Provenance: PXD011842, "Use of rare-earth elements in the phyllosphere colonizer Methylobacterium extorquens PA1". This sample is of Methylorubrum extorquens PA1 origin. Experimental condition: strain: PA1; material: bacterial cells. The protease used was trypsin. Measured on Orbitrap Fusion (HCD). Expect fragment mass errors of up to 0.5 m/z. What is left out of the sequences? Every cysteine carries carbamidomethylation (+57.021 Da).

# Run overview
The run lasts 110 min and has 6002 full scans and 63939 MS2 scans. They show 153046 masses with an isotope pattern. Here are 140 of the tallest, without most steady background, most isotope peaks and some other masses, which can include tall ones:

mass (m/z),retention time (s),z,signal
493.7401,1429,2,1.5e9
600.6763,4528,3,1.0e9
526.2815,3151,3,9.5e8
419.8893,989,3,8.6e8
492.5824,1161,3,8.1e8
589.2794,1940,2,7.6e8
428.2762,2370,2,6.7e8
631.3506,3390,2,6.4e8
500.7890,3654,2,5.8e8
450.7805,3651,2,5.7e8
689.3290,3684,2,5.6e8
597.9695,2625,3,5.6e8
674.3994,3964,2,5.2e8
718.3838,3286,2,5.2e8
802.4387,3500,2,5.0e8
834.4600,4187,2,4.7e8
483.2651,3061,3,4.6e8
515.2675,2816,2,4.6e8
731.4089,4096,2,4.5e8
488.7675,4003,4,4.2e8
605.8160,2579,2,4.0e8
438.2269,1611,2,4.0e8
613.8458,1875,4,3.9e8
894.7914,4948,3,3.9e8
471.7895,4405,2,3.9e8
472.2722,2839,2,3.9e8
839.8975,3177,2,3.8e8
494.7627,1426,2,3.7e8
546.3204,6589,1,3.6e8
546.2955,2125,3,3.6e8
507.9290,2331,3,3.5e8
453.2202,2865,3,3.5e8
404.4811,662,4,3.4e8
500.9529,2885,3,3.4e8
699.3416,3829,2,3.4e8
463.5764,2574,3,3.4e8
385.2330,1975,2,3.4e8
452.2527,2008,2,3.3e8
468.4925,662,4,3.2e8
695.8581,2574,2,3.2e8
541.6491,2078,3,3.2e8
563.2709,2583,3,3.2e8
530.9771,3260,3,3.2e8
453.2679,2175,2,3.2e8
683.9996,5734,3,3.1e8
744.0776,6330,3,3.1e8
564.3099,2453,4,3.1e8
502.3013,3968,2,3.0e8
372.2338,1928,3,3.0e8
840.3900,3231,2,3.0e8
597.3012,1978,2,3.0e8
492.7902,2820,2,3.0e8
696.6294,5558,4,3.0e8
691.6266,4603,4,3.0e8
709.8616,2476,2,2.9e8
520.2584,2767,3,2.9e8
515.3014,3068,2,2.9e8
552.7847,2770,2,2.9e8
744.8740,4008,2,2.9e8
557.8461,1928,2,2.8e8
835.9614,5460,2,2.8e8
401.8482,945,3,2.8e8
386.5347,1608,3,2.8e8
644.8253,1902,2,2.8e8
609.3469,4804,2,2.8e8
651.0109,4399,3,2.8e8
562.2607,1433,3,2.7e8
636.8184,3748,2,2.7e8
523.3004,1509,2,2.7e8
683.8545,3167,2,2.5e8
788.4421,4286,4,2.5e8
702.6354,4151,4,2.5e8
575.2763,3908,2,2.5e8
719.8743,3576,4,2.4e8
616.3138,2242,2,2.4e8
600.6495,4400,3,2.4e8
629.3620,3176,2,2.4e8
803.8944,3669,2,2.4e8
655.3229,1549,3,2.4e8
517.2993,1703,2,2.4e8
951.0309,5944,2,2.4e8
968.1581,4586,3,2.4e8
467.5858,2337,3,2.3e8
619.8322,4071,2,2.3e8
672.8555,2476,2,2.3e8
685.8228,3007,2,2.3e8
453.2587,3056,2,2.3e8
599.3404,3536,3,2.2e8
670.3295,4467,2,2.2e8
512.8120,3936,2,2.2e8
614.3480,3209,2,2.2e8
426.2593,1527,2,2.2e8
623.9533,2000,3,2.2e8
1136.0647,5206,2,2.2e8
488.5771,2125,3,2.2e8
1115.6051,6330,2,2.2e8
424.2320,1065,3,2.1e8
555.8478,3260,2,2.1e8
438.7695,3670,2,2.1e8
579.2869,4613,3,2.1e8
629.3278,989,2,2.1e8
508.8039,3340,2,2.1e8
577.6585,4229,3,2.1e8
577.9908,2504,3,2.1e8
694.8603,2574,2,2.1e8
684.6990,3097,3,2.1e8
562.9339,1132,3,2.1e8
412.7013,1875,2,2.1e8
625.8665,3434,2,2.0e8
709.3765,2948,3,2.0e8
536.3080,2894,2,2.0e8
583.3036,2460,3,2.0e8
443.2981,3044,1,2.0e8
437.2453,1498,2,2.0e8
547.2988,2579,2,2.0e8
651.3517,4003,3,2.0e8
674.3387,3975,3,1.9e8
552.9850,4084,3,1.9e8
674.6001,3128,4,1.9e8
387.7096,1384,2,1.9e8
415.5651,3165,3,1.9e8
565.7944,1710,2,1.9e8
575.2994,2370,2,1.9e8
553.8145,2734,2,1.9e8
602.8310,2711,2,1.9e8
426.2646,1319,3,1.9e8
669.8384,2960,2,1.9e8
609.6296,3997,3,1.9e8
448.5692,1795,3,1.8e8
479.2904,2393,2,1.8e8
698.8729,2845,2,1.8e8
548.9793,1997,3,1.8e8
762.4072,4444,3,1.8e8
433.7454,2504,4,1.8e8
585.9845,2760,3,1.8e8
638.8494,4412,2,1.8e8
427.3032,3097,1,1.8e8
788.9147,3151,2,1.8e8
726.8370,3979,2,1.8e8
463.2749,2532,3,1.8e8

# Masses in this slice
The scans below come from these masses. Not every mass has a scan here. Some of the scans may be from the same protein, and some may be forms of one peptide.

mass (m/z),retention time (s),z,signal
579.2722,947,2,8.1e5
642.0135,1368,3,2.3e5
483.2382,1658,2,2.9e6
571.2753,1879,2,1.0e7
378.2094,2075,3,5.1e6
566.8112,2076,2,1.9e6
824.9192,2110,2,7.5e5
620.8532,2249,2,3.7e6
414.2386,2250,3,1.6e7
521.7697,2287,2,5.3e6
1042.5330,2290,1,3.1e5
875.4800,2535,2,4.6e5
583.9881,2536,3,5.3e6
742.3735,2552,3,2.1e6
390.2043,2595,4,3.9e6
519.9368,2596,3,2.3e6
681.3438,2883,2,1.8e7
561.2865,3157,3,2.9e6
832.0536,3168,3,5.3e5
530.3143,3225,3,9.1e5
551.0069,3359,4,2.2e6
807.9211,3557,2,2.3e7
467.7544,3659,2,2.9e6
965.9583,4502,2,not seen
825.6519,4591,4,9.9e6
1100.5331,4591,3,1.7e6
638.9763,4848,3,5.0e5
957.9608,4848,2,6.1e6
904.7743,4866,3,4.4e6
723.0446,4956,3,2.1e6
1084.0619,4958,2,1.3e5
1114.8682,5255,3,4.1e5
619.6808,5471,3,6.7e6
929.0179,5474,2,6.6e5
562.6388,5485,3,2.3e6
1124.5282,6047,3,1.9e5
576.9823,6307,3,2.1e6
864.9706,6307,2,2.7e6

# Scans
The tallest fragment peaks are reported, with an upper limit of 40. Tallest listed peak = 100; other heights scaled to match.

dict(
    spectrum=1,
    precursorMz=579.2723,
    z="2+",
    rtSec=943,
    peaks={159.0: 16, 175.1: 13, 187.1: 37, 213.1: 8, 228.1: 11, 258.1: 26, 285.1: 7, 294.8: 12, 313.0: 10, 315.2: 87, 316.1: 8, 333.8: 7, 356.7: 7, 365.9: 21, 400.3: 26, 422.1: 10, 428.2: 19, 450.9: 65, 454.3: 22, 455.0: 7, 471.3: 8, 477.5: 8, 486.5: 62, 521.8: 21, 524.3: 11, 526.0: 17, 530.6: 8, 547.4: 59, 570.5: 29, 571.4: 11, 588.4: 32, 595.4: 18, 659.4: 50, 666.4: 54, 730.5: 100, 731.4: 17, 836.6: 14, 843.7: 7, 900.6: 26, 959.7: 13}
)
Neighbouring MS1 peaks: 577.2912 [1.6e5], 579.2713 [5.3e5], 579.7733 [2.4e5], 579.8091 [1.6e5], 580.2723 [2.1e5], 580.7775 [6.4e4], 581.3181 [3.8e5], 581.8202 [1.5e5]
Peaks accounted for: 159.0 a2, 175.1 y1, 187.1 b2, 258.1 b3, 315.2 b4, 356.7 y6-H2O^2, 365.9 y6^2, 400.3 a5, 422.1 y7^2, 428.2 b5, 450.9 y8^2, 471.3 a6, 477.5 y9-H2O^2, 486.5 y9^2, 521.8 y10^2, 588.4 y4, 659.4 y5, 730.5 y6, 731.4 y6 13C, 836.6 b9-H2O, 843.7 y7, 900.6 y8
First choice: DAAGIAAHM[Oxidation]ER, 99%
Protein: Aminotransferase class I/II-fold pyridoxal phosphate-dependent enzyme (KEC54_03685, A0AAX3WJD6, Methylorubrum extorquens)

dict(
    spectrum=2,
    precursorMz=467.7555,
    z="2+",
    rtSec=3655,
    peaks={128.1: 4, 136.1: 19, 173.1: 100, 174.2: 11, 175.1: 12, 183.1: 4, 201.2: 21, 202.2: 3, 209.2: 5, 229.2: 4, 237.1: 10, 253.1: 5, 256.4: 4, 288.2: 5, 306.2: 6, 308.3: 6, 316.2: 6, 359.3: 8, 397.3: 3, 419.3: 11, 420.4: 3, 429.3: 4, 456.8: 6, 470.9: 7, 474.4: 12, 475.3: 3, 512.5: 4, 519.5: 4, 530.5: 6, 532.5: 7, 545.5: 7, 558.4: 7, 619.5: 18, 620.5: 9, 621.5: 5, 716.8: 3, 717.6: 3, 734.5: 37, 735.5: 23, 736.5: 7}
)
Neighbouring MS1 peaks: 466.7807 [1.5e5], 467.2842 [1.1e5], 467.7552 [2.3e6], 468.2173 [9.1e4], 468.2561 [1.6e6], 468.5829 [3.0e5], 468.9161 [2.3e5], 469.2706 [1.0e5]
Peaks accounted for: 173.1 a2, 175.1 y1, 183.1 b2-H2O, 201.2 b2, 306.2 y2, 316.2 b3, 419.3 y3, 420.4 y3 13C, 532.5 y4, 619.5 y5, 620.5 y5 13C, 734.5 y6
First choice: SLDSLIMR, 99%
Protein: Methylenetetrahydrofolate--tRNA-(uracil-5-)-methyltransferase TrmFO (trmFO, A9VXT4, Methylorubrum extorquens)

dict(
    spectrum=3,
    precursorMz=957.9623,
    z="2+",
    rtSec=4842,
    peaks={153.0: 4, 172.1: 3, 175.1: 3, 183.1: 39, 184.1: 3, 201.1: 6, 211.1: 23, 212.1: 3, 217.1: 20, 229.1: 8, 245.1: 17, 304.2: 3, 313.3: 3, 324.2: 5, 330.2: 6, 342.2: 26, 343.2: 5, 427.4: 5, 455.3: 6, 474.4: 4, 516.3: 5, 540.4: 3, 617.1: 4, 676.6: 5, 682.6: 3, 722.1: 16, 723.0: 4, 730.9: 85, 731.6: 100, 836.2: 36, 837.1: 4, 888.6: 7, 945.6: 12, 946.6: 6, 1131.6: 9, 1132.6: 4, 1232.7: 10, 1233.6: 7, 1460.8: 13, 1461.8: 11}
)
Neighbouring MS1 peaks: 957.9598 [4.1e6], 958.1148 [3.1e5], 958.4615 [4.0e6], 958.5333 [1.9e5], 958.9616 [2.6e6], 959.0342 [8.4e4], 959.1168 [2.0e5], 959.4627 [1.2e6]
Peaks accounted for: 217.1 a2, 245.1 b2, 304.2 y2, 324.2 b3-H2O, 342.2 b3, 427.4 a4, 455.3 b4, 474.4 y4, 617.1 y12^2, 676.6 y6, 682.6 y13^2, 722.1 y14-H2O^2, 730.9 y14^2, 836.2 y16^2, 888.6 y8, 945.6 y9, 946.6 y9 13C, 1131.6 y11, 1132.6 y11 13C, 1232.7 y12, 1233.6 y12 13C, 1460.8 y14, 1461.8 y14 13C
First choice: MIPIPMTGEGPDMAAVER, 99%
Protein: Aminotransferase class I/II-fold pyridoxal phosphate-dependent enzyme (KEC54_03685, A0AAX3WJD6, Methylorubrum extorquens)

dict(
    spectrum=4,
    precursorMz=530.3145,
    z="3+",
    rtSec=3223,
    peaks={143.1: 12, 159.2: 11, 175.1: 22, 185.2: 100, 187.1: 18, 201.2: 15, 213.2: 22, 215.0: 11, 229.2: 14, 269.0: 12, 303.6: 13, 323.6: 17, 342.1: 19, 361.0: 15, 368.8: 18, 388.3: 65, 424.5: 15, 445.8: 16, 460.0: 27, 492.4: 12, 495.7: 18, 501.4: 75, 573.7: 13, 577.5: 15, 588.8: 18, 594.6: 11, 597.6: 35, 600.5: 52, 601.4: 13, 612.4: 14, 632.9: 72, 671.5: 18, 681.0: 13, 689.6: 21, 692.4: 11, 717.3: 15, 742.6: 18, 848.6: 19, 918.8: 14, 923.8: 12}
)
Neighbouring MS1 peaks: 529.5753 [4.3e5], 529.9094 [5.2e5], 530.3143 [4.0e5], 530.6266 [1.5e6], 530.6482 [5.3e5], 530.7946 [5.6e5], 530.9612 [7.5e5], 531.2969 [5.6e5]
Peaks accounted for: 175.1 y1, 388.3 y4, 424.5 b8^2, 460.0 b9^2, 495.7 b10^2, 501.4 y5, 577.5 a5, 600.5 y6, 671.5 y7, 742.6 y8
First choice: IHLLQGGQAAVIGGVR, 90%
Protein: Putative metallophosphoesterase (TK0001_2258, A0A2N9ANX0, Methylorubrum extorquens)

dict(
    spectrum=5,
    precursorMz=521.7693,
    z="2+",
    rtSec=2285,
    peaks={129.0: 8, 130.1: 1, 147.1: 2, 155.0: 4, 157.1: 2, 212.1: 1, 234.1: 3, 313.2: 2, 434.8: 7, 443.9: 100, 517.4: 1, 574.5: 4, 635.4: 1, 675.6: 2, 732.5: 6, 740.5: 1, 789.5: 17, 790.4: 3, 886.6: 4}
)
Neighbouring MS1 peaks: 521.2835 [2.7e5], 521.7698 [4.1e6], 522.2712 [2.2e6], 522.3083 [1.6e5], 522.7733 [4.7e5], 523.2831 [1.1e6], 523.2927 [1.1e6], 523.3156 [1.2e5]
Peaks accounted for: 157.1 b2, 234.1 y2, 434.8 y9-H2O^2, 443.9 y9^2, 517.4 y4, 574.5 y5, 732.5 y7, 789.5 y8, 790.4 y8 13C, 886.6 y9
First choice: GVPGGTGPWSK, 99%
Protein: Aminotransferase class I/II-fold pyridoxal phosphate-dependent enzyme (KEC54_03685, A0AAX3WJD6, Methylorubrum extorquens)

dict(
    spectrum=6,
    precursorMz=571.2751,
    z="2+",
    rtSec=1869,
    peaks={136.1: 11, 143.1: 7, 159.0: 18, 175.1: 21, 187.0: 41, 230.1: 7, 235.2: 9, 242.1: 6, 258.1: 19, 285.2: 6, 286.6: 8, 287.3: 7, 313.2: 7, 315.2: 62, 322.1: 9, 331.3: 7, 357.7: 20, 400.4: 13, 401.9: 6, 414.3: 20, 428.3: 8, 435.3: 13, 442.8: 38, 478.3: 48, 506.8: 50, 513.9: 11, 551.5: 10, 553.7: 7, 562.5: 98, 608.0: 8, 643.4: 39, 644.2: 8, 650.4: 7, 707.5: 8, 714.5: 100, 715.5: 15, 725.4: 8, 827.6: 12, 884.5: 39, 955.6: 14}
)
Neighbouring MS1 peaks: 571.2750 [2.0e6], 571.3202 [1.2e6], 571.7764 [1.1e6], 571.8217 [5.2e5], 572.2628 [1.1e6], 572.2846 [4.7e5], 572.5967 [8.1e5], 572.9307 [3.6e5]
Against scan 1, the neutral mass is about 15.99 Da lighter. Shared peaks include that scan's b2, b3, b4, b5 and y1. Shifted by that mass, divided by the ion's charge: that scan's y5 to 643.4, y6 to 714.5, y6^2 to 357.7, y7 to 827.6, y7^2 to 414.3.
Peaks accounted for: 159.0 a2, 175.1 y1, 187.0 b2, 230.1 a3, 258.1 b3, 313.2 y5-H2O^2, 315.2 b4, 322.1 y5^2, 357.7 y6^2, 400.4 a5, 414.3 y7^2, 428.3 b5, 435.3 y3, 442.8 y8^2, 478.3 y9^2, 513.9 y10^2, 562.5 precursor-H2O^2, 643.4 y5, 644.2 y5 13C, 707.5 b8, 714.5 y6, 715.5 y6 13C, 827.6 y7, 884.5 y8, 955.6 y9
First choice: DAAGIAAHMER, 99%
Protein: Aminotransferase class I/II-fold pyridoxal phosphate-dependent enzyme (KEC54_03685, A0AAX3WJD6, Methylorubrum extorquens)

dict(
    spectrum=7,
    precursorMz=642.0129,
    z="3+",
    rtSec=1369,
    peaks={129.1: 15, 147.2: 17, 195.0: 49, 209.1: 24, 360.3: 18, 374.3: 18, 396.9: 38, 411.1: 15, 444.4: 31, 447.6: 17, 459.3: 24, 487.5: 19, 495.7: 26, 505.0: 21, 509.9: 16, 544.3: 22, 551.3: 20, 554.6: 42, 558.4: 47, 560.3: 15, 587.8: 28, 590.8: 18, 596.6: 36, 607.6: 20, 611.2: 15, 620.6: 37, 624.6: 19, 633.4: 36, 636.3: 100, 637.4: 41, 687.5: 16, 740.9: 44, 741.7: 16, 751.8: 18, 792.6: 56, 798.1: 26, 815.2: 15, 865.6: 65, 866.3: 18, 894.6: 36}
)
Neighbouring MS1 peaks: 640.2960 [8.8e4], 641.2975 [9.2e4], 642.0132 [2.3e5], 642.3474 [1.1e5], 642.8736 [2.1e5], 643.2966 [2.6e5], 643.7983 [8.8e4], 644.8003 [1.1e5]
Peaks accounted for: 129.1 y1-H2O, 147.2 y1, 195.0 b2, 374.3 b7^2 or y10^3, 396.9 y7^2, 444.4 y4, 459.3 b9^2, 509.9 b10^2, 551.3 b5, 558.4 y5, 596.6 y17^3, 636.3 precursor-H2O^3, 687.5 y13^2, 740.9 b14^2, 751.8 y14^2, 792.6 y7, 865.6 y16^2
First choice: HGPMKPVGLTNPHNPTVK, 99%
Protein: Methylenetetrahydrofolate--tRNA-(uracil-5-)-methyltransferase TrmFO (trmFO, A9VXT4, Methylorubrum extorquens)

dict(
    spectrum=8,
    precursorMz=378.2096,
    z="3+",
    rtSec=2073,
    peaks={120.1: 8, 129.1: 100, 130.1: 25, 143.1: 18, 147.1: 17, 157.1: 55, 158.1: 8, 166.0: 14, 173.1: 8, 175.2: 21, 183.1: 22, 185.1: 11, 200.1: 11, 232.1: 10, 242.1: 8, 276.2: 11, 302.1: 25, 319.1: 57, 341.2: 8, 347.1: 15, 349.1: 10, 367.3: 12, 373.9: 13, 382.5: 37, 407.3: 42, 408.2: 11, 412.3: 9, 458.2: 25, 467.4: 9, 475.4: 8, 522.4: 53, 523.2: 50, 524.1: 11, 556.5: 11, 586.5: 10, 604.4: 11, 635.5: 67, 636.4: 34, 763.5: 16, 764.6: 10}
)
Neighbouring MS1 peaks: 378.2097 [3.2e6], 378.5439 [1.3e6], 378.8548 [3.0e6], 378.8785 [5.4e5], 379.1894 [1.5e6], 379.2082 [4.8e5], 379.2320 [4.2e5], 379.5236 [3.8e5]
Peaks accounted for: 157.1 y1-H2O, 175.2 y1, 183.1 b2-NH3, 200.1 b2, 276.2 y2, 382.5 y6^2, 407.3 y3, 408.2 y3 13C, 467.4 y8^2, 522.4 y4, 635.5 y5, 636.4 y5 13C, 763.5 y6, 764.6 y6 13C
First choice: AQGLKLDMTR, 99%
Protein: Aminotransferase class I/II-fold pyridoxal phosphate-dependent enzyme (KEC54_03685, A0AAX3WJD6, Methylorubrum extorquens)

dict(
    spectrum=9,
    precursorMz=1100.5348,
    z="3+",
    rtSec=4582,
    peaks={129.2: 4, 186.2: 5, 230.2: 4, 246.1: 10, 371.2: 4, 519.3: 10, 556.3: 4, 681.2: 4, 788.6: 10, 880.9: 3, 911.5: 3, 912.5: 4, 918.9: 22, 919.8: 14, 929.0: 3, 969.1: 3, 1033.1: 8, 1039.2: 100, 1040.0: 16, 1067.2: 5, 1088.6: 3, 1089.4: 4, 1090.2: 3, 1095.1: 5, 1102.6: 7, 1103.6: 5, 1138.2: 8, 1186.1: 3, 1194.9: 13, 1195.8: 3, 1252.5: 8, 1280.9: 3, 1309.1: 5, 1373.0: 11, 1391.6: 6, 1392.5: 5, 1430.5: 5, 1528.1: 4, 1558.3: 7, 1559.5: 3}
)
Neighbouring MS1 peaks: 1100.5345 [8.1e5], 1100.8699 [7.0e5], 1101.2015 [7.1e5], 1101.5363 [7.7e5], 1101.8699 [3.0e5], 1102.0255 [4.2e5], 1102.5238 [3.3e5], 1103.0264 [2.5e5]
Peaks accounted for: 186.2 b2, 246.1 y2, 519.3 y5, 556.3 b6, 788.6 y15^2, 911.5 b18^2, 912.5 b9, 1039.2 y30^3, 1067.2 y20^2, 1102.6 y21^2, 1138.2 y22^2, 1194.9 y23^2, 1252.5 y24^2, 1309.1 y25^2, 1373.0 y26^2, 1391.6 b27^2, 1430.5 y27^2, 1528.1 b30^2
First choice: GKPASDQLDLAAEMLALPGNRDTTAEDGTDAR, 90%
Protein: Aminotransferase class I/II-fold pyridoxal phosphate-dependent enzyme (KEC54_03685, A0AAX3WJD6, Methylorubrum extorquens)

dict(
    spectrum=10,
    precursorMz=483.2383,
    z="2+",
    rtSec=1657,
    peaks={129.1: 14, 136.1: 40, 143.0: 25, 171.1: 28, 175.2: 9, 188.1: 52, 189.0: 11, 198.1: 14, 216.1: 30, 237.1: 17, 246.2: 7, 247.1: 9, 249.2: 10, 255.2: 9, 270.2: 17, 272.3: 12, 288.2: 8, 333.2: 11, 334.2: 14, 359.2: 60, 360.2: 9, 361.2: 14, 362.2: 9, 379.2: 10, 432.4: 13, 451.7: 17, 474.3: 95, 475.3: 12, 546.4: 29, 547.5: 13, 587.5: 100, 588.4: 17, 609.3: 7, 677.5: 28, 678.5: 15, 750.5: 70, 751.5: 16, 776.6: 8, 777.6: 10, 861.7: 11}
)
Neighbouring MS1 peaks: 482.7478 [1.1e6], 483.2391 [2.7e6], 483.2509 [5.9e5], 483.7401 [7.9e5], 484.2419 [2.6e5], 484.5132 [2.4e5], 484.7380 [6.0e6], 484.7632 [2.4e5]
Peaks accounted for: 136.1 imm. Y, 175.2 y1, 188.1 a2, 216.1 b2, 272.3 y2, 359.2 y3, 360.2 y3 13C, 361.2 b3-H2O, 379.2 b3, 587.5 y5, 588.4 y5 13C, 750.5 y6, 751.5 y6 13C
First choice: NTYLDSPR, 99%
Protein: Methylenetetrahydrofolate--tRNA-(uracil-5-)-methyltransferase TrmFO (trmFO, A9VXT4, Methylorubrum extorquens)

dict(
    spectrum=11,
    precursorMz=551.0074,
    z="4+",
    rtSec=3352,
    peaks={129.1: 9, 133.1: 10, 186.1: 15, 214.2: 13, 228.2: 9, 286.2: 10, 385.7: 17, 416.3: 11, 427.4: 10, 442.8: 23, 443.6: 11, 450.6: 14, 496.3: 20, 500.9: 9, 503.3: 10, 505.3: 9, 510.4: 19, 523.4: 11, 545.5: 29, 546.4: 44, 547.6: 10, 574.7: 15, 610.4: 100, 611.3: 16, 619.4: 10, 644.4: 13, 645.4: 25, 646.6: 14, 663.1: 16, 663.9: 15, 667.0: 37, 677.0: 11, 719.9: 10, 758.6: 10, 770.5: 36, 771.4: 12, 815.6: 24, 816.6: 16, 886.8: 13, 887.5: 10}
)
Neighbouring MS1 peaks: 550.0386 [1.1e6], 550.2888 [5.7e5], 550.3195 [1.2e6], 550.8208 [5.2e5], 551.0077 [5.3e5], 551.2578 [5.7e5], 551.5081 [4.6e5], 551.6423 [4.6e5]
Peaks accounted for: 385.7 y6^2, 496.3 b5, 505.3 y4-H2O, 510.4 b10^2, 523.4 y4, 610.4 y5, 611.3 y5 13C, 667.0 b13^2, 677.0 y12^2, 770.5 y6, 771.4 y6 13C
First choice: ATDAHHTDGLAELVCSNSFR, 90%
Protein: Methylenetetrahydrofolate--tRNA-(uracil-5-)-methyltransferase TrmFO (trmFO, A9VXT4, Methylorubrum extorquens)

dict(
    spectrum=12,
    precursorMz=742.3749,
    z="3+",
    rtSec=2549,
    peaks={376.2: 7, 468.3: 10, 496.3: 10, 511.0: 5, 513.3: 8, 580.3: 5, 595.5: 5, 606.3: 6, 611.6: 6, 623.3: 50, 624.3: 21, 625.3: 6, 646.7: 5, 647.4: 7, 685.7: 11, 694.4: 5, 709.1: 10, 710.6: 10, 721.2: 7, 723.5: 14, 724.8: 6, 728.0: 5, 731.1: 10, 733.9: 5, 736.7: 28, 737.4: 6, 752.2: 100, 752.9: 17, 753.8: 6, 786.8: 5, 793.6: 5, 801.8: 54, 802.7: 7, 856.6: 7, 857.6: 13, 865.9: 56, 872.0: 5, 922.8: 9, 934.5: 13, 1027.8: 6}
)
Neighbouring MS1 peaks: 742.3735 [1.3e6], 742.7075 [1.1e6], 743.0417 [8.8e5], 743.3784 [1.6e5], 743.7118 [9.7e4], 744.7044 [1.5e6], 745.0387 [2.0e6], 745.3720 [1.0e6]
Peaks accounted for: 468.3 a5, 496.3 b5, 606.3 b6-H2O, 623.3 y18^3, 709.1 y21^3, 723.5 b7, 736.7 precursor-H2O^3, 752.2 y15^2, 801.8 y16^2, 865.9 y17^2
First choice: TADAHQVPAGGALAVDREGFSR, 60%
Protein: Methylenetetrahydrofolate--tRNA-(uracil-5-)-methyltransferase TrmFO (trmFO, A9VXT4, Methylorubrum extorquens), if the peptide is right

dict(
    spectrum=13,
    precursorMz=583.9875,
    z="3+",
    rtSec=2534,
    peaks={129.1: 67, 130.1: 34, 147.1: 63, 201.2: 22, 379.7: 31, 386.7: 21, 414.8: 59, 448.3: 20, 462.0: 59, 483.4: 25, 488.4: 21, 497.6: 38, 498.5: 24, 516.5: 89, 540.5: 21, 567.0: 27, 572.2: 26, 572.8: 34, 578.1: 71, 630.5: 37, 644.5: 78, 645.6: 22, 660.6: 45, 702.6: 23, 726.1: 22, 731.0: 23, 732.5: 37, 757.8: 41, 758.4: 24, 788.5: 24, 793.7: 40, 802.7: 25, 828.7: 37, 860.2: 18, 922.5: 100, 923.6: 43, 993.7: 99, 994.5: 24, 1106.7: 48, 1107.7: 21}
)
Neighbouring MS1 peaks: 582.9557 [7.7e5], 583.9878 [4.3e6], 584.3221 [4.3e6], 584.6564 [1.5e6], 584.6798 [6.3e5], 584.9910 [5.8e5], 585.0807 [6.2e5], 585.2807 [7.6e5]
Peaks accounted for: 147.1 y1 or a2, 379.7 y7^2, 414.8 y8^2, 462.0 b8^2, 483.4 b5-H2O, 488.4 b9-H2O^2 or y13^3, 497.6 b9^2, 516.5 y5, 578.1 precursor-H2O^3, 630.5 b6, 644.5 y6, 645.6 y6 13C, 757.8 y7, 788.5 y14^2, 793.7 b7 or b15-H2O^2, 802.7 b15^2, 828.7 y8, 922.5 b8, 923.6 b8 13C, 993.7 b9, 994.5 b9 13C, 1106.7 b10, 1107.7 b10 13C
First choice: SSLRGEYEALKAQGLK, 99%
Protein: Aminotransferase class I/II-fold pyridoxal phosphate-dependent enzyme (KEC54_03685, A0AAX3WJD6, Methylorubrum extorquens)

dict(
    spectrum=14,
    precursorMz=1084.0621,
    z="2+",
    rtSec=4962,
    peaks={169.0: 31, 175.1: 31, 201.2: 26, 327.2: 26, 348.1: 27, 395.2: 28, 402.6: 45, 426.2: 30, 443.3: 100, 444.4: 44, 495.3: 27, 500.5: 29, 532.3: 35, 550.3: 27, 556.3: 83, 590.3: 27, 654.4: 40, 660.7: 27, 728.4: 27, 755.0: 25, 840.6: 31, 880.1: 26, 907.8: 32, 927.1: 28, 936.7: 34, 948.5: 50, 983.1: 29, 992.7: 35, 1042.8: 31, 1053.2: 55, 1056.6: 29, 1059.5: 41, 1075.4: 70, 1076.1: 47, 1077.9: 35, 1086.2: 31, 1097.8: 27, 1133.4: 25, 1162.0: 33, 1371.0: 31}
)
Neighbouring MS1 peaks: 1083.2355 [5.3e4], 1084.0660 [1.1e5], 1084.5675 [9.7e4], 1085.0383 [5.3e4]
Peaks accounted for: 175.1 y1, 426.2 y4-NH3, 443.3 y4, 556.3 y5 or b6, 907.8 y17^2, 1075.4 precursor-H2O^2
First choice: GKPASDQLDLAAEMLALPGNR, 90%
Protein: Aminotransferase class I/II-fold pyridoxal phosphate-dependent enzyme (KEC54_03685, A0AAX3WJD6, Methylorubrum extorquens)

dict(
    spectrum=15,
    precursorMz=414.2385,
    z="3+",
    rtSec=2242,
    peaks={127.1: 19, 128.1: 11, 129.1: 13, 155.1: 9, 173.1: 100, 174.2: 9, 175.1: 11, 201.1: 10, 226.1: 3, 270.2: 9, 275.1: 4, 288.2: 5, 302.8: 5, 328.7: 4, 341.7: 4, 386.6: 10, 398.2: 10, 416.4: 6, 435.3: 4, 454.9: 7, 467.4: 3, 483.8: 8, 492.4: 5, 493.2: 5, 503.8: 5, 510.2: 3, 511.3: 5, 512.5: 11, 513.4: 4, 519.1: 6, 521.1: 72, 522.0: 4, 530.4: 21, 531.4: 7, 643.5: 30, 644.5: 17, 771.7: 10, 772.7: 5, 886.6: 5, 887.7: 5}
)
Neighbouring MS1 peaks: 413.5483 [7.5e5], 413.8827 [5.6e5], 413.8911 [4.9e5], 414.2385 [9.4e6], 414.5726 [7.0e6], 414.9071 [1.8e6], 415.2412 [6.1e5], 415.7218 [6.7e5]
Peaks accounted for: 173.1 a2, 175.1 y1, 201.1 b2, 288.2 y2, 386.6 y6^2, 416.4 y3, 492.4 y8^2, 521.1 y9^2, 530.4 y4, 531.4 y4 13C, 643.5 y5, 644.5 y5 13C, 771.7 y6, 772.7 y6 13C, 886.6 y7
First choice: SIGPDKLNQLR, 99%
Protein: Aminotransferase class I/II-fold pyridoxal phosphate-dependent enzyme (KEC54_03685, A0AAX3WJD6, Methylorubrum extorquens)

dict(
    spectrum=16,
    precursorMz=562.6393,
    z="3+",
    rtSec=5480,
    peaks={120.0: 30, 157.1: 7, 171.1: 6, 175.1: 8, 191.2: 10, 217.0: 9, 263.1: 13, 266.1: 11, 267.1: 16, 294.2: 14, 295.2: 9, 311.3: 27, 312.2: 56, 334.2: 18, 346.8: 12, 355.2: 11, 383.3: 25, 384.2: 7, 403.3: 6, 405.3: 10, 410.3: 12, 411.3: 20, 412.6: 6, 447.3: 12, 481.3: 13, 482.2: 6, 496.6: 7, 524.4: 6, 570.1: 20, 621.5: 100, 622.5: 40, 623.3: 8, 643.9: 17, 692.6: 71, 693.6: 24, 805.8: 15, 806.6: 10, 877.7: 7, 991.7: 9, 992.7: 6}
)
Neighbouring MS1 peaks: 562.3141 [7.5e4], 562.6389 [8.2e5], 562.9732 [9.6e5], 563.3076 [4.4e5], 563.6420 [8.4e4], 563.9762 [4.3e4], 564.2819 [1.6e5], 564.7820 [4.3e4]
Peaks accounted for: 120.0 imm. F, 175.1 y1, 217.0 b2, 263.1 y4^2, 294.2 y2-H2O, 311.3 y5^2, 312.2 y2, 346.8 y6^2, 383.3 b4-H2O, 384.2 b4-H2O 13C, 403.3 y7^2, 411.3 y3, 496.6 y9^2, 570.1 y10^2, 621.5 y5, 622.5 y5 13C, 692.6 y6, 693.6 y6 13C, 805.8 y7, 991.7 y9, 992.7 y9 13C
First choice: ESLAFFDAIAPIVHR, 99%
Protein: Methylenetetrahydrofolate--tRNA-(uracil-5-)-methyltransferase TrmFO (trmFO, A9VXT4, Methylorubrum extorquens)

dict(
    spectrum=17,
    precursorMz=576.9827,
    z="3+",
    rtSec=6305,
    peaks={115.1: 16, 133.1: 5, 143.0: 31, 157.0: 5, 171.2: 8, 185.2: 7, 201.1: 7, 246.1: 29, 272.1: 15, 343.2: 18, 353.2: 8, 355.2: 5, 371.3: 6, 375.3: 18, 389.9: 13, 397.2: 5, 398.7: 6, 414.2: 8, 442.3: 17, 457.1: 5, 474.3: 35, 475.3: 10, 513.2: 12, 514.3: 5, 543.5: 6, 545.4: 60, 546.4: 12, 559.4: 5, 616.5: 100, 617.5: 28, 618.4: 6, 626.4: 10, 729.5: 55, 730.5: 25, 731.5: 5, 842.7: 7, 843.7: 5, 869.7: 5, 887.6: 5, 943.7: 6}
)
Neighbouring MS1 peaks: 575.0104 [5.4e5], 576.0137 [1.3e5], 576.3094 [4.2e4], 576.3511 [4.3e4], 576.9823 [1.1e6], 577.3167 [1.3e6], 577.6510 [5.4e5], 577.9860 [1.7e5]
Peaks accounted for: 115.1 a2, 143.0 b2, 246.1 y2, 272.1 b3, 343.2 b4, 375.3 y3, 414.2 a5, 442.3 b5, 474.3 y4, 475.3 y4 13C, 513.2 b6, 514.3 b6 13C, 543.5 y10-H2O^2, 545.4 y5, 546.4 y5 13C, 616.5 y6, 617.5 y6 13C, 626.4 b7, 729.5 y7, 730.5 y7 13C, 842.7 y8, 887.6 b9, 943.7 y9
First choice: AAEAVALCTLLAAVEAR, 99%
Protein: Aminotransferase class I/II-fold pyridoxal phosphate-dependent enzyme (KEC54_03685, A0AAX3WJD6, Methylorubrum extorquens)

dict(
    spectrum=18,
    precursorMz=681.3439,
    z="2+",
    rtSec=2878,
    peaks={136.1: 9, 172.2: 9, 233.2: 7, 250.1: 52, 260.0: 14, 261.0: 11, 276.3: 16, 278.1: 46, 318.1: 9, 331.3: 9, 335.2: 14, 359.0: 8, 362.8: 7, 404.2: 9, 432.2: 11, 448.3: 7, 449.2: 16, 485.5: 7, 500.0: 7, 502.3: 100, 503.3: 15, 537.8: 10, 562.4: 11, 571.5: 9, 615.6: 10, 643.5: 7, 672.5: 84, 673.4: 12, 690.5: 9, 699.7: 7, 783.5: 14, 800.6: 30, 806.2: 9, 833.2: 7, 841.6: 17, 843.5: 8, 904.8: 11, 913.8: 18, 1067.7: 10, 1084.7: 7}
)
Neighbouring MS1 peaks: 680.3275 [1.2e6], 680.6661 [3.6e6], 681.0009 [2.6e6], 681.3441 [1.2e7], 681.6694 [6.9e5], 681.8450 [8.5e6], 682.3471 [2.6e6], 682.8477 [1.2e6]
Peaks accounted for: 136.1 imm. Y, 250.1 a2, 260.0 b2-H2O, 276.3 y2, 278.1 b2, 318.1 b3-NH3, 335.2 b3, 432.2 b4-NH3, 448.3 y8-H2O^2, 449.2 b4, 485.5 y4-NH3, 502.3 y4, 503.3 y4 13C, 562.4 b5, 615.6 y5, 690.5 b6, 783.5 y7-NH3, 800.6 y7, 843.5 b8-NH3, 913.8 y8, 1067.7 y10-NH3, 1084.7 y10
First choice: NYGNLQGLPETR, 99%
Protein: Aminotransferase class I/II-fold pyridoxal phosphate-dependent enzyme (KEC54_03685, A0AAX3WJD6, Methylorubrum extorquens)

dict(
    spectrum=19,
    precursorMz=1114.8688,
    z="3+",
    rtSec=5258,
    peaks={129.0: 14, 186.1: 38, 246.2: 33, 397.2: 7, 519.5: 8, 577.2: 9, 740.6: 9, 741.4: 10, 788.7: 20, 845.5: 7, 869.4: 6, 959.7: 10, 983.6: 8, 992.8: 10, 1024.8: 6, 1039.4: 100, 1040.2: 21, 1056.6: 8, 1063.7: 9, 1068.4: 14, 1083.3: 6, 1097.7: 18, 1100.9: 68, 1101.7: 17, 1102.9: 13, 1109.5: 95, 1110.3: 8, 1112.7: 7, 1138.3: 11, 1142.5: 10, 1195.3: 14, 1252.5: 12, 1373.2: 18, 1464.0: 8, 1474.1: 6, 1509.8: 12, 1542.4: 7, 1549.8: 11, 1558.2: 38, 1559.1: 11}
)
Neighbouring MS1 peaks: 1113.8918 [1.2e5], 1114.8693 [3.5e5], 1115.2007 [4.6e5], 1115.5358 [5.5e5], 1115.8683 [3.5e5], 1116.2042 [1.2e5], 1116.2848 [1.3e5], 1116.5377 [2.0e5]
Peaks accounted for: nothing assigned
First choice: unidentified

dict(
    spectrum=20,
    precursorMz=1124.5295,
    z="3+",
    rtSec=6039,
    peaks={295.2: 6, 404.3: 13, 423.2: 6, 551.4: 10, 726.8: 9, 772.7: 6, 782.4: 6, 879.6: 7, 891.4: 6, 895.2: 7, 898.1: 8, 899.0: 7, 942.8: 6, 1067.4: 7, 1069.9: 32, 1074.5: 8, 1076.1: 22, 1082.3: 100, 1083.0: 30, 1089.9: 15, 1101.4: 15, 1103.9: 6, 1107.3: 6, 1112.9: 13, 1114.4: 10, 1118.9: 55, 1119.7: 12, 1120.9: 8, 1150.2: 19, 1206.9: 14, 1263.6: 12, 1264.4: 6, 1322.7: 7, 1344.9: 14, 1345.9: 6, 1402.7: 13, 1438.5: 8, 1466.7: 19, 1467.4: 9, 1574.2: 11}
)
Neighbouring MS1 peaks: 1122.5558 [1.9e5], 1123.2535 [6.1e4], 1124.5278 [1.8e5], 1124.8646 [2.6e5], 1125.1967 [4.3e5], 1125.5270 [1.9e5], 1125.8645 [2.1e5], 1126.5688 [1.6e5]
Peaks accounted for: 404.3 y4, 423.2 b6-H2O, 551.4 b8-H2O, 772.7 y8, 898.1 y16^2, 1069.9 y19^2, 1074.5 b12, 1082.3 y30^3, 1089.9 y11, 1118.9 precursor-H2O^3, 1206.9 y21^2, 1344.9 y23^2
First choice: AGPGGTGADYLNCPMDREQYEAFVAALIAGEK, 90%
Protein: Methylenetetrahydrofolate--tRNA-(uracil-5-)-methyltransferase TrmFO (trmFO, A9VXT4, Methylorubrum extorquens)

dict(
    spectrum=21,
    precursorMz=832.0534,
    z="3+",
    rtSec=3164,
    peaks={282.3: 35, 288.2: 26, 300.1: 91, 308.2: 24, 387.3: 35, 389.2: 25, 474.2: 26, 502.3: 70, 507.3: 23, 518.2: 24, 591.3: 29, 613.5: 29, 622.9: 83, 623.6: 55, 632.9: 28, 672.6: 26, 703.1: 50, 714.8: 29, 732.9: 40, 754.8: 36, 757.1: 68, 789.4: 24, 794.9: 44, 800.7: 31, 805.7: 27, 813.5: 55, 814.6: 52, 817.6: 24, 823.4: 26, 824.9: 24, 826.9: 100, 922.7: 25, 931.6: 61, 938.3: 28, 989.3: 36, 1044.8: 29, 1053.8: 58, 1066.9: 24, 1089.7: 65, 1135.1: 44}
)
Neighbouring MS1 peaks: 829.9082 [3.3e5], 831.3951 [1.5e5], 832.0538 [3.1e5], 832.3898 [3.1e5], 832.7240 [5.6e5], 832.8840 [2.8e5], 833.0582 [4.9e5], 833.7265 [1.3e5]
Peaks accounted for: 308.2 y5^2, 389.2 b4, 502.3 y4, 518.2 b5, 672.6 y6 or y12-H2O^2, 703.1 y19^3, 794.9 y14^2, 800.7 y7, 922.7 y17-H2O^2, 931.6 y17^2, 989.3 y18^2, 1053.8 y19^2
First choice: DTTAEDGTDARNYGNLQGLPETR, 90%
Protein: Aminotransferase class I/II-fold pyridoxal phosphate-dependent enzyme (KEC54_03685, A0AAX3WJD6, Methylorubrum extorquens)

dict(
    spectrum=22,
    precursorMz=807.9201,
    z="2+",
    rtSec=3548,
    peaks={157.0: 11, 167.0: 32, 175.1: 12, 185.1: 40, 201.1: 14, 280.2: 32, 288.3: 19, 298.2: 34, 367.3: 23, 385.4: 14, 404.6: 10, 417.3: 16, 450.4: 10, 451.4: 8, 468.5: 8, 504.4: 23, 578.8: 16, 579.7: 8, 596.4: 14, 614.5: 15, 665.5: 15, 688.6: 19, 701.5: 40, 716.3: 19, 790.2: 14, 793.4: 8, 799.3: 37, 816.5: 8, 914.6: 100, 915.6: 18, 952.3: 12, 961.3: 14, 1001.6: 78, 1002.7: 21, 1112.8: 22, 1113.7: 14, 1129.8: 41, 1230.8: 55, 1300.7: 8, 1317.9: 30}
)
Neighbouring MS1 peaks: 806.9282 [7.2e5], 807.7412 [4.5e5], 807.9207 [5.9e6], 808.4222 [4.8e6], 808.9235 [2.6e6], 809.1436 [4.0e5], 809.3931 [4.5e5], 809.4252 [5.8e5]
Peaks accounted for: 167.0 b2-H2O, 175.1 y1, 185.1 b2, 280.2 b3-H2O, 288.3 y2, 298.2 b3, 367.3 b4-H2O, 385.4 b4, 417.3 y3, 468.5 b5-H2O, 504.4 y4, 596.4 b6-H2O, 614.5 b6, 688.6 y6, 701.5 b7, 716.3 y13^2, 799.3 precursor-H2O^2, 914.6 y8, 915.6 y8 13C, 1001.6 y9, 1002.7 y9 13C, 1112.8 y10-NH3, 1113.7 y10-NH3 13C, 1129.8 y10, 1230.8 y11, 1300.7 y12-NH3, 1317.9 y12
First choice: PSLSTQSPEALSELR, 99%
Protein: a variant or close relative of Aminotransferase class I/II-fold pyridoxal phosphate-dependent enzyme (KEC54_03685, A0AAX3WJD6, Methylorubrum extorquens)

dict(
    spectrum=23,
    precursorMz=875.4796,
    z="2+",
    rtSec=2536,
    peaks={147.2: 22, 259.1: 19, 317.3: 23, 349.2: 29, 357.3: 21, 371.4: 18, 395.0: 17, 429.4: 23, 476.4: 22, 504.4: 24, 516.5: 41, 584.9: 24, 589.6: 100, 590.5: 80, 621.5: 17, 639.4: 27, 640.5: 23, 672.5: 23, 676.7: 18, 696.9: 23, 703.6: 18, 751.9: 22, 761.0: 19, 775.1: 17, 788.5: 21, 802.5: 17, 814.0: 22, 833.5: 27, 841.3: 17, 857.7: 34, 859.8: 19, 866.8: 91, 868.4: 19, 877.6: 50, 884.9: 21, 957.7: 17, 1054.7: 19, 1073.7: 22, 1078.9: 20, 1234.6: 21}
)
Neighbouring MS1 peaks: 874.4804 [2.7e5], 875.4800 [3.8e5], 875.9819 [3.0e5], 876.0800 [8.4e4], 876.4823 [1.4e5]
The same neutral mass as scan 13, in a different charge state and at about the same time. The peaks in common include that scan's b15^2, y5 and y14^2.
Peaks accounted for: 147.2 y1 or a2, 317.3 y3, 516.5 y5, 788.5 y14^2, 802.5 b15^2, 866.8 precursor-H2O^2, 957.7 y9, 1234.6 b11
First choice: SSLRGEYEALKAQGLK, 90%
Protein: Aminotransferase class I/II-fold pyridoxal phosphate-dependent enzyme (KEC54_03685, A0AAX3WJD6, Methylorubrum extorquens)

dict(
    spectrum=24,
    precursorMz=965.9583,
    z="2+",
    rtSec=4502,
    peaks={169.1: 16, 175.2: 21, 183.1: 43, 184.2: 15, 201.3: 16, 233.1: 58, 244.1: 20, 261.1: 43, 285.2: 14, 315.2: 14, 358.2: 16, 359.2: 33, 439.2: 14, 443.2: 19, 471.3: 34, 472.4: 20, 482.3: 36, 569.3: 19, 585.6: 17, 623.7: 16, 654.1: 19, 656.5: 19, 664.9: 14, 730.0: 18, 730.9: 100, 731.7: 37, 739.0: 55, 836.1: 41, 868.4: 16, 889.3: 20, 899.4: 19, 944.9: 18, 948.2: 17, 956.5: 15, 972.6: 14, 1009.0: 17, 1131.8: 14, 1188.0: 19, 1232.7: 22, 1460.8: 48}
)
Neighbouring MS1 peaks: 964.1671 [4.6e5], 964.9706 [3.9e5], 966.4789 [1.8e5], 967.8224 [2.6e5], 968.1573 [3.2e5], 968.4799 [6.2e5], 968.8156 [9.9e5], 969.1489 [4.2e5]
Relative to scan 3, this peptide measures about 15.99 Da heavier. The peaks in common include scan 3's y12, y14, y14^2 and y16^2. Moved by the same mass: that scan's b2 to 261.1, b3 to 358.2, b4 to 471.3.
Peaks accounted for: 175.2 y1, 233.1 a2, 244.1 b2-NH3, 261.1 b2, 358.2 b3, 471.3 b4, 730.9 y14^2, 836.1 y16^2, 1232.7 y12, 1460.8 y14
First choice: M[Oxidation]IPIPMTGEGPDMAAVER, 90%
Protein: Aminotransferase class I/II-fold pyridoxal phosphate-dependent enzyme (KEC54_03685, A0AAX3WJD6, Methylorubrum extorquens)

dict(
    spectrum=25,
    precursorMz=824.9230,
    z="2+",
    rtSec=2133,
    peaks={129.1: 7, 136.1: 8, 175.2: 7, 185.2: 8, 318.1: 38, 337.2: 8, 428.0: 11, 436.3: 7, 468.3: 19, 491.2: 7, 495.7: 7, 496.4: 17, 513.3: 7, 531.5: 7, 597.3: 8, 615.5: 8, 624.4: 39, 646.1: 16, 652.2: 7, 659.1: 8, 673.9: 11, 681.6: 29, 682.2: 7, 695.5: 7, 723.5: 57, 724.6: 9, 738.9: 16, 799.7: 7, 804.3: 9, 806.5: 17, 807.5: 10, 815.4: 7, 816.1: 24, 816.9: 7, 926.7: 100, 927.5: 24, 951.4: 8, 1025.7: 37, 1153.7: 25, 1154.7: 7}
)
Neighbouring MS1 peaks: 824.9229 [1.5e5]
Peaks accounted for: 175.2 y1, 468.3 a5, 496.4 b5, 513.3 y11^2, 624.4 b6, 646.1 y13^2, 681.6 y14^2, 695.5 a7, 723.5 b7, 724.6 b7 13C, 738.9 y15^2, 816.1 precursor-H2O^2, 926.7 y10, 927.5 y10 13C, 1025.7 y11, 1153.7 y12, 1154.7 y12 13C
First choice: TADAHQVPAGGALAVDR, 90%
Protein: Methylenetetrahydrofolate--tRNA-(uracil-5-)-methyltransferase TrmFO (trmFO, A9VXT4, Methylorubrum extorquens)

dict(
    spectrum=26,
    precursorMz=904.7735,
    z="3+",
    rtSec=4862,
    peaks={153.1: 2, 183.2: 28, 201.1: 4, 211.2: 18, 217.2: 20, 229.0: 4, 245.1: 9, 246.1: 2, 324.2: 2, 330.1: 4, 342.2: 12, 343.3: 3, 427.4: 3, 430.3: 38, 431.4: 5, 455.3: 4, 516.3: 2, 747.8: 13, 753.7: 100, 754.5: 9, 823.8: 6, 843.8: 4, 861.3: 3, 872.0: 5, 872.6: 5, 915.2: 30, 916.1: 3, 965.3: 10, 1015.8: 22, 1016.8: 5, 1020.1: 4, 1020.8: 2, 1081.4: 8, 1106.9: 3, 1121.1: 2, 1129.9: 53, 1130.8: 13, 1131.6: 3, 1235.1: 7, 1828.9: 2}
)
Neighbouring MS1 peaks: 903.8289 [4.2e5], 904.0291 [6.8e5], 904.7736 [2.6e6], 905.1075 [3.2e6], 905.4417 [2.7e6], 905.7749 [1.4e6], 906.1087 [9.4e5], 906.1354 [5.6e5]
Against scan 3, this peptide measures about 797.39 Da heavier. Shared peaks include that scan's b2, b3 and b4. Moved by the same mass, divided by the ion's charge: scan 3's y12^2 to 1015.8 (y20^2 here), y13^2 to 1081.4 (y21^2 here), y14^2 to 1129.9 (y22^2 here).
Peaks accounted for: 217.2 a2, 229.0 y2-NH3, 245.1 b2, 324.2 b3-H2O, 342.2 b3, 427.4 a4, 430.3 y4, 431.4 y4 13C, 455.3 b4, 747.8 b15-H2O^2 or y22-H2O^3, 753.7 y22^3, 823.8 y24^3, 843.8 y16^2, 861.3 y25^3, 872.0 y17^2, 965.3 y19^2, 1015.8 y20^2, 1081.4 y21^2, 1129.9 y22^2
First choice: MIPIPMTGEGPDMAAVEREAADPSVK, 90%
Protein: Aminotransferase class I/II-fold pyridoxal phosphate-dependent enzyme (KEC54_03685, A0AAX3WJD6, Methylorubrum extorquens)

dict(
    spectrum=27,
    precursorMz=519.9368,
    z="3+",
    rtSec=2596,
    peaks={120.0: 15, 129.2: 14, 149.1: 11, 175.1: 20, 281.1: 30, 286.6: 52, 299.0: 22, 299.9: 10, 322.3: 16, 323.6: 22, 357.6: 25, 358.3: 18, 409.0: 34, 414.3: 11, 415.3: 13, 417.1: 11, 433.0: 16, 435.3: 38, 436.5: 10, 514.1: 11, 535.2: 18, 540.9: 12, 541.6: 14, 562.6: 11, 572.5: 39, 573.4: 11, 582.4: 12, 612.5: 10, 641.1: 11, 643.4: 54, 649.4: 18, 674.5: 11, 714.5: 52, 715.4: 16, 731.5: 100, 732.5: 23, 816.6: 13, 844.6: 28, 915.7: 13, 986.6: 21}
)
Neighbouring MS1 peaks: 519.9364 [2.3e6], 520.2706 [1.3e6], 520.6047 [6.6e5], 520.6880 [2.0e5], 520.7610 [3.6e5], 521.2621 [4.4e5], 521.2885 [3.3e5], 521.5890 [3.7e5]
Compared with scan 6, the neutral mass is about 416.25 Da heavier. The peaks in common include scan 6's y1, y3, y5, y5^2 and y6. Shifted by that mass: that scan's b3 to 674.5 (b6 here), b4 to 731.5 (b7 here), b5 to 844.6 (b8 here).
Peaks accounted for: 175.1 y1, 322.3 y5^2, 435.3 y3, 436.5 y3 13C, 562.6 b11^2, 572.5 y4, 573.4 y4 13C, 643.4 y5, 649.4 y12^2, 674.5 b6, 714.5 y6, 715.4 y6 13C, 731.5 b7, 732.5 b7 13C, 844.6 b8, 915.7 b9, 986.6 b10
First choice: FLRDAAGIAAHMER, 99%
Protein: Aminotransferase class I/II-fold pyridoxal phosphate-dependent enzyme (KEC54_03685, A0AAX3WJD6, Methylorubrum extorquens)

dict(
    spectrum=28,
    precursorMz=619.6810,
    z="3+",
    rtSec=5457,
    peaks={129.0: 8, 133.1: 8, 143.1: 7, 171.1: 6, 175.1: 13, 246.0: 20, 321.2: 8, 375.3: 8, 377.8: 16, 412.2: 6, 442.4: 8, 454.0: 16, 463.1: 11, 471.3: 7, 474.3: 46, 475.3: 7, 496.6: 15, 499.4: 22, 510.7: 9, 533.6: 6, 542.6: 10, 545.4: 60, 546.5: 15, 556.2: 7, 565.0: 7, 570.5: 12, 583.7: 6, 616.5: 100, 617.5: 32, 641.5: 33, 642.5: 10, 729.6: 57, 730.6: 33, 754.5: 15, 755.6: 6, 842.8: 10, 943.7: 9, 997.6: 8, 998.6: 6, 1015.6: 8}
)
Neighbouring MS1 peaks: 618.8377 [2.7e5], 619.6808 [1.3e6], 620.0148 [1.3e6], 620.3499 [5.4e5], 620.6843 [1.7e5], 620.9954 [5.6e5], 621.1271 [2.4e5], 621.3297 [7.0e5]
Against scan 17, the neutral mass is about 128.09 Da heavier. Recurring here: that scan's y3, y4, y5, y6 and y9. Shifted by that mass: that scan's b4 to 471.3 (b5 here), b5 to 570.5 (b6 here), b6 to 641.5 (b7 here), b7 to 754.5 (b8 here), b9 to 1015.6 (b10 here).
Peaks accounted for: 175.1 y1, 321.2 b7^2, 375.3 y3, 377.8 b8^2, 471.3 b5, 474.3 y4, 475.3 y4 13C, 499.4 b10-H2O^2, 545.4 y5, 546.5 y5 13C, 565.0 b11^2, 570.5 b6, 616.5 y6, 617.5 y6 13C, 641.5 b7, 642.5 b7 13C, 729.6 y7 or y14^2, 754.5 b8, 755.6 b8 13C, 943.7 y9, 997.6 b10-H2O, 1015.6 b10
First choice: KAAEAVALCTLLAAVEAR, 99%
Protein: Aminotransferase class I/II-fold pyridoxal phosphate-dependent enzyme (KEC54_03685, A0AAX3WJD6, Methylorubrum extorquens)

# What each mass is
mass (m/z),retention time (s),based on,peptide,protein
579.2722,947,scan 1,DAAGIAAHM[Oxidation]ER,Aminotransferase class I/II-fold pyridoxal phosphate-dependent enzyme (A0AAX3WJD6)
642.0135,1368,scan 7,HGPMKPVGLTNPHNPTVK,trmFO
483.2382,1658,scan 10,NTYLDSPR,trmFO
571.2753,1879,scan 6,DAAGIAAHMER,Aminotransferase class I/II-fold pyridoxal phosphate-dependent enzyme (A0AAX3WJD6)
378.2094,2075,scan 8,AQGLKLDMTR,Aminotransferase class I/II-fold pyridoxal phosphate-dependent enzyme (A0AAX3WJD6)
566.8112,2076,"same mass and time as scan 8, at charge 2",AQGLKLDMTR,Aminotransferase class I/II-fold pyridoxal phosphate-dependent enzyme (A0AAX3WJD6)
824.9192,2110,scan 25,TADAHQVPAGGALAVDR,trmFO
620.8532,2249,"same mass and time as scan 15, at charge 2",SIGPDKLNQLR,Aminotransferase class I/II-fold pyridoxal phosphate-dependent enzyme (A0AAX3WJD6)
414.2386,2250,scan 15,SIGPDKLNQLR,Aminotransferase class I/II-fold pyridoxal phosphate-dependent enzyme (A0AAX3WJD6)
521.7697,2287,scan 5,GVPGGTGPWSK,Aminotransferase class I/II-fold pyridoxal phosphate-dependent enzyme (A0AAX3WJD6)
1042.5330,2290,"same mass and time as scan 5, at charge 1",GVPGGTGPWSK,Aminotransferase class I/II-fold pyridoxal phosphate-dependent enzyme (A0AAX3WJD6)
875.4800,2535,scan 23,SSLRGEYEALKAQGLK,Aminotransferase class I/II-fold pyridoxal phosphate-dependent enzyme (A0AAX3WJD6)
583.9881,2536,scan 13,SSLRGEYEALKAQGLK,Aminotransferase class I/II-fold pyridoxal phosphate-dependent enzyme (A0AAX3WJD6)
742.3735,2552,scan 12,TADAHQVPAGGALAVDREGFSR (uncertain),"trmFO, if the peptide is right"
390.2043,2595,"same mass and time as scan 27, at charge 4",FLRDAAGIAAHMER,Aminotransferase class I/II-fold pyridoxal phosphate-dependent enzyme (A0AAX3WJD6)
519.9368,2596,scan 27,FLRDAAGIAAHMER,Aminotransferase class I/II-fold pyridoxal phosphate-dependent enzyme (A0AAX3WJD6)
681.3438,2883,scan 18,NYGNLQGLPETR,Aminotransferase class I/II-fold pyridoxal phosphate-dependent enzyme (A0AAX3WJD6)
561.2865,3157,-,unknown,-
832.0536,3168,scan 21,DTTAEDGTDARNYGNLQGLPETR,Aminotransferase class I/II-fold pyridoxal phosphate-dependent enzyme (A0AAX3WJD6)
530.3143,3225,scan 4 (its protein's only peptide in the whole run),IHLLQGGQAAVIGGVR,Putative metallophosphoesterase (A0A2N9ANX0) (rests on one peptide)
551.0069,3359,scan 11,ATDAHHTDGLAELVCSNSFR,trmFO
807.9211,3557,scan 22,PSLSTQSPEALSELR,a variant or close relative of Aminotransferase class I/II-fold pyridoxal phosphate-dependent enzyme (A0AAX3WJD6)
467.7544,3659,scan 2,SLDSLIMR,trmFO
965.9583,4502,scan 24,M[Oxidation]IPIPMTGEGPDMAAVER,Aminotransferase class I/II-fold pyridoxal phosphate-dependent enzyme (A0AAX3WJD6)
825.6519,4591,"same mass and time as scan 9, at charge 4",GKPASDQLDLAAEMLALPGNRDTTAEDGTDAR,Aminotransferase class I/II-fold pyridoxal phosphate-dependent enzyme (A0AAX3WJD6)
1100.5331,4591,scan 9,GKPASDQLDLAAEMLALPGNRDTTAEDGTDAR,Aminotransferase class I/II-fold pyridoxal phosphate-dependent enzyme (A0AAX3WJD6)
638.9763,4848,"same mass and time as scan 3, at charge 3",MIPIPMTGEGPDMAAVER,Aminotransferase class I/II-fold pyridoxal phosphate-dependent enzyme (A0AAX3WJD6)
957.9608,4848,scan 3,MIPIPMTGEGPDMAAVER,Aminotransferase class I/II-fold pyridoxal phosphate-dependent enzyme (A0AAX3WJD6)
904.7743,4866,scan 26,MIPIPMTGEGPDMAAVEREAADPSVK,Aminotransferase class I/II-fold pyridoxal phosphate-dependent enzyme (A0AAX3WJD6)
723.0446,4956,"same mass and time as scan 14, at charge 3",GKPASDQLDLAAEMLALPGNR,Aminotransferase class I/II-fold pyridoxal phosphate-dependent enzyme (A0AAX3WJD6)
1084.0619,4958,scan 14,GKPASDQLDLAAEMLALPGNR,Aminotransferase class I/II-fold pyridoxal phosphate-dependent enzyme (A0AAX3WJD6)
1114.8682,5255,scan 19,unknown,-
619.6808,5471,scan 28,KAAEAVALCTLLAAVEAR,Aminotransferase class I/II-fold pyridoxal phosphate-dependent enzyme (A0AAX3WJD6)
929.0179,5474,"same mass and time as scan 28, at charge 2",KAAEAVALCTLLAAVEAR,Aminotransferase class I/II-fold pyridoxal phosphate-dependent enzyme (A0AAX3WJD6)
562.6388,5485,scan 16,ESLAFFDAIAPIVHR,trmFO
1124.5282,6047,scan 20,AGPGGTGADYLNCPMDREQYEAFVAALIAGEK,trmFO
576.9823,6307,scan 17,AAEAVALCTLLAAVEAR,Aminotransferase class I/II-fold pyridoxal phosphate-dependent enzyme (A0AAX3WJD6)
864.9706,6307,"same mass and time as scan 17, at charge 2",AAEAVALCTLLAAVEAR,Aminotransferase class I/II-fold pyridoxal phosphate-dependent enzyme (A0AAX3WJD6)

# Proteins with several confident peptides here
- Scans 1, 3, 5, 6, 8, 9, 13, 14, 15, 17, 18, 21, 22, 23, 24, 26, 27 and 28: 15 peptides of Aminotransferase class I/II-fold pyridoxal phosphate-dependent enzyme (KEC54_03685, A0AAX3WJD6, Methylorubrum extorquens) or of its close relatives.
- Scans 2, 7, 10, 11, 16, 20 and 25: 7 peptides of Methylenetetrahydrofolate--tRNA-(uracil-5-)-methyltransferase TrmFO (trmFO, A9VXT4, Methylorubrum extorquens). These scans cover residues 38-57, 75-99, 157-171, 188-219, 251-268 and 323-330 of its 474 residues. Scan 12 may belong here too.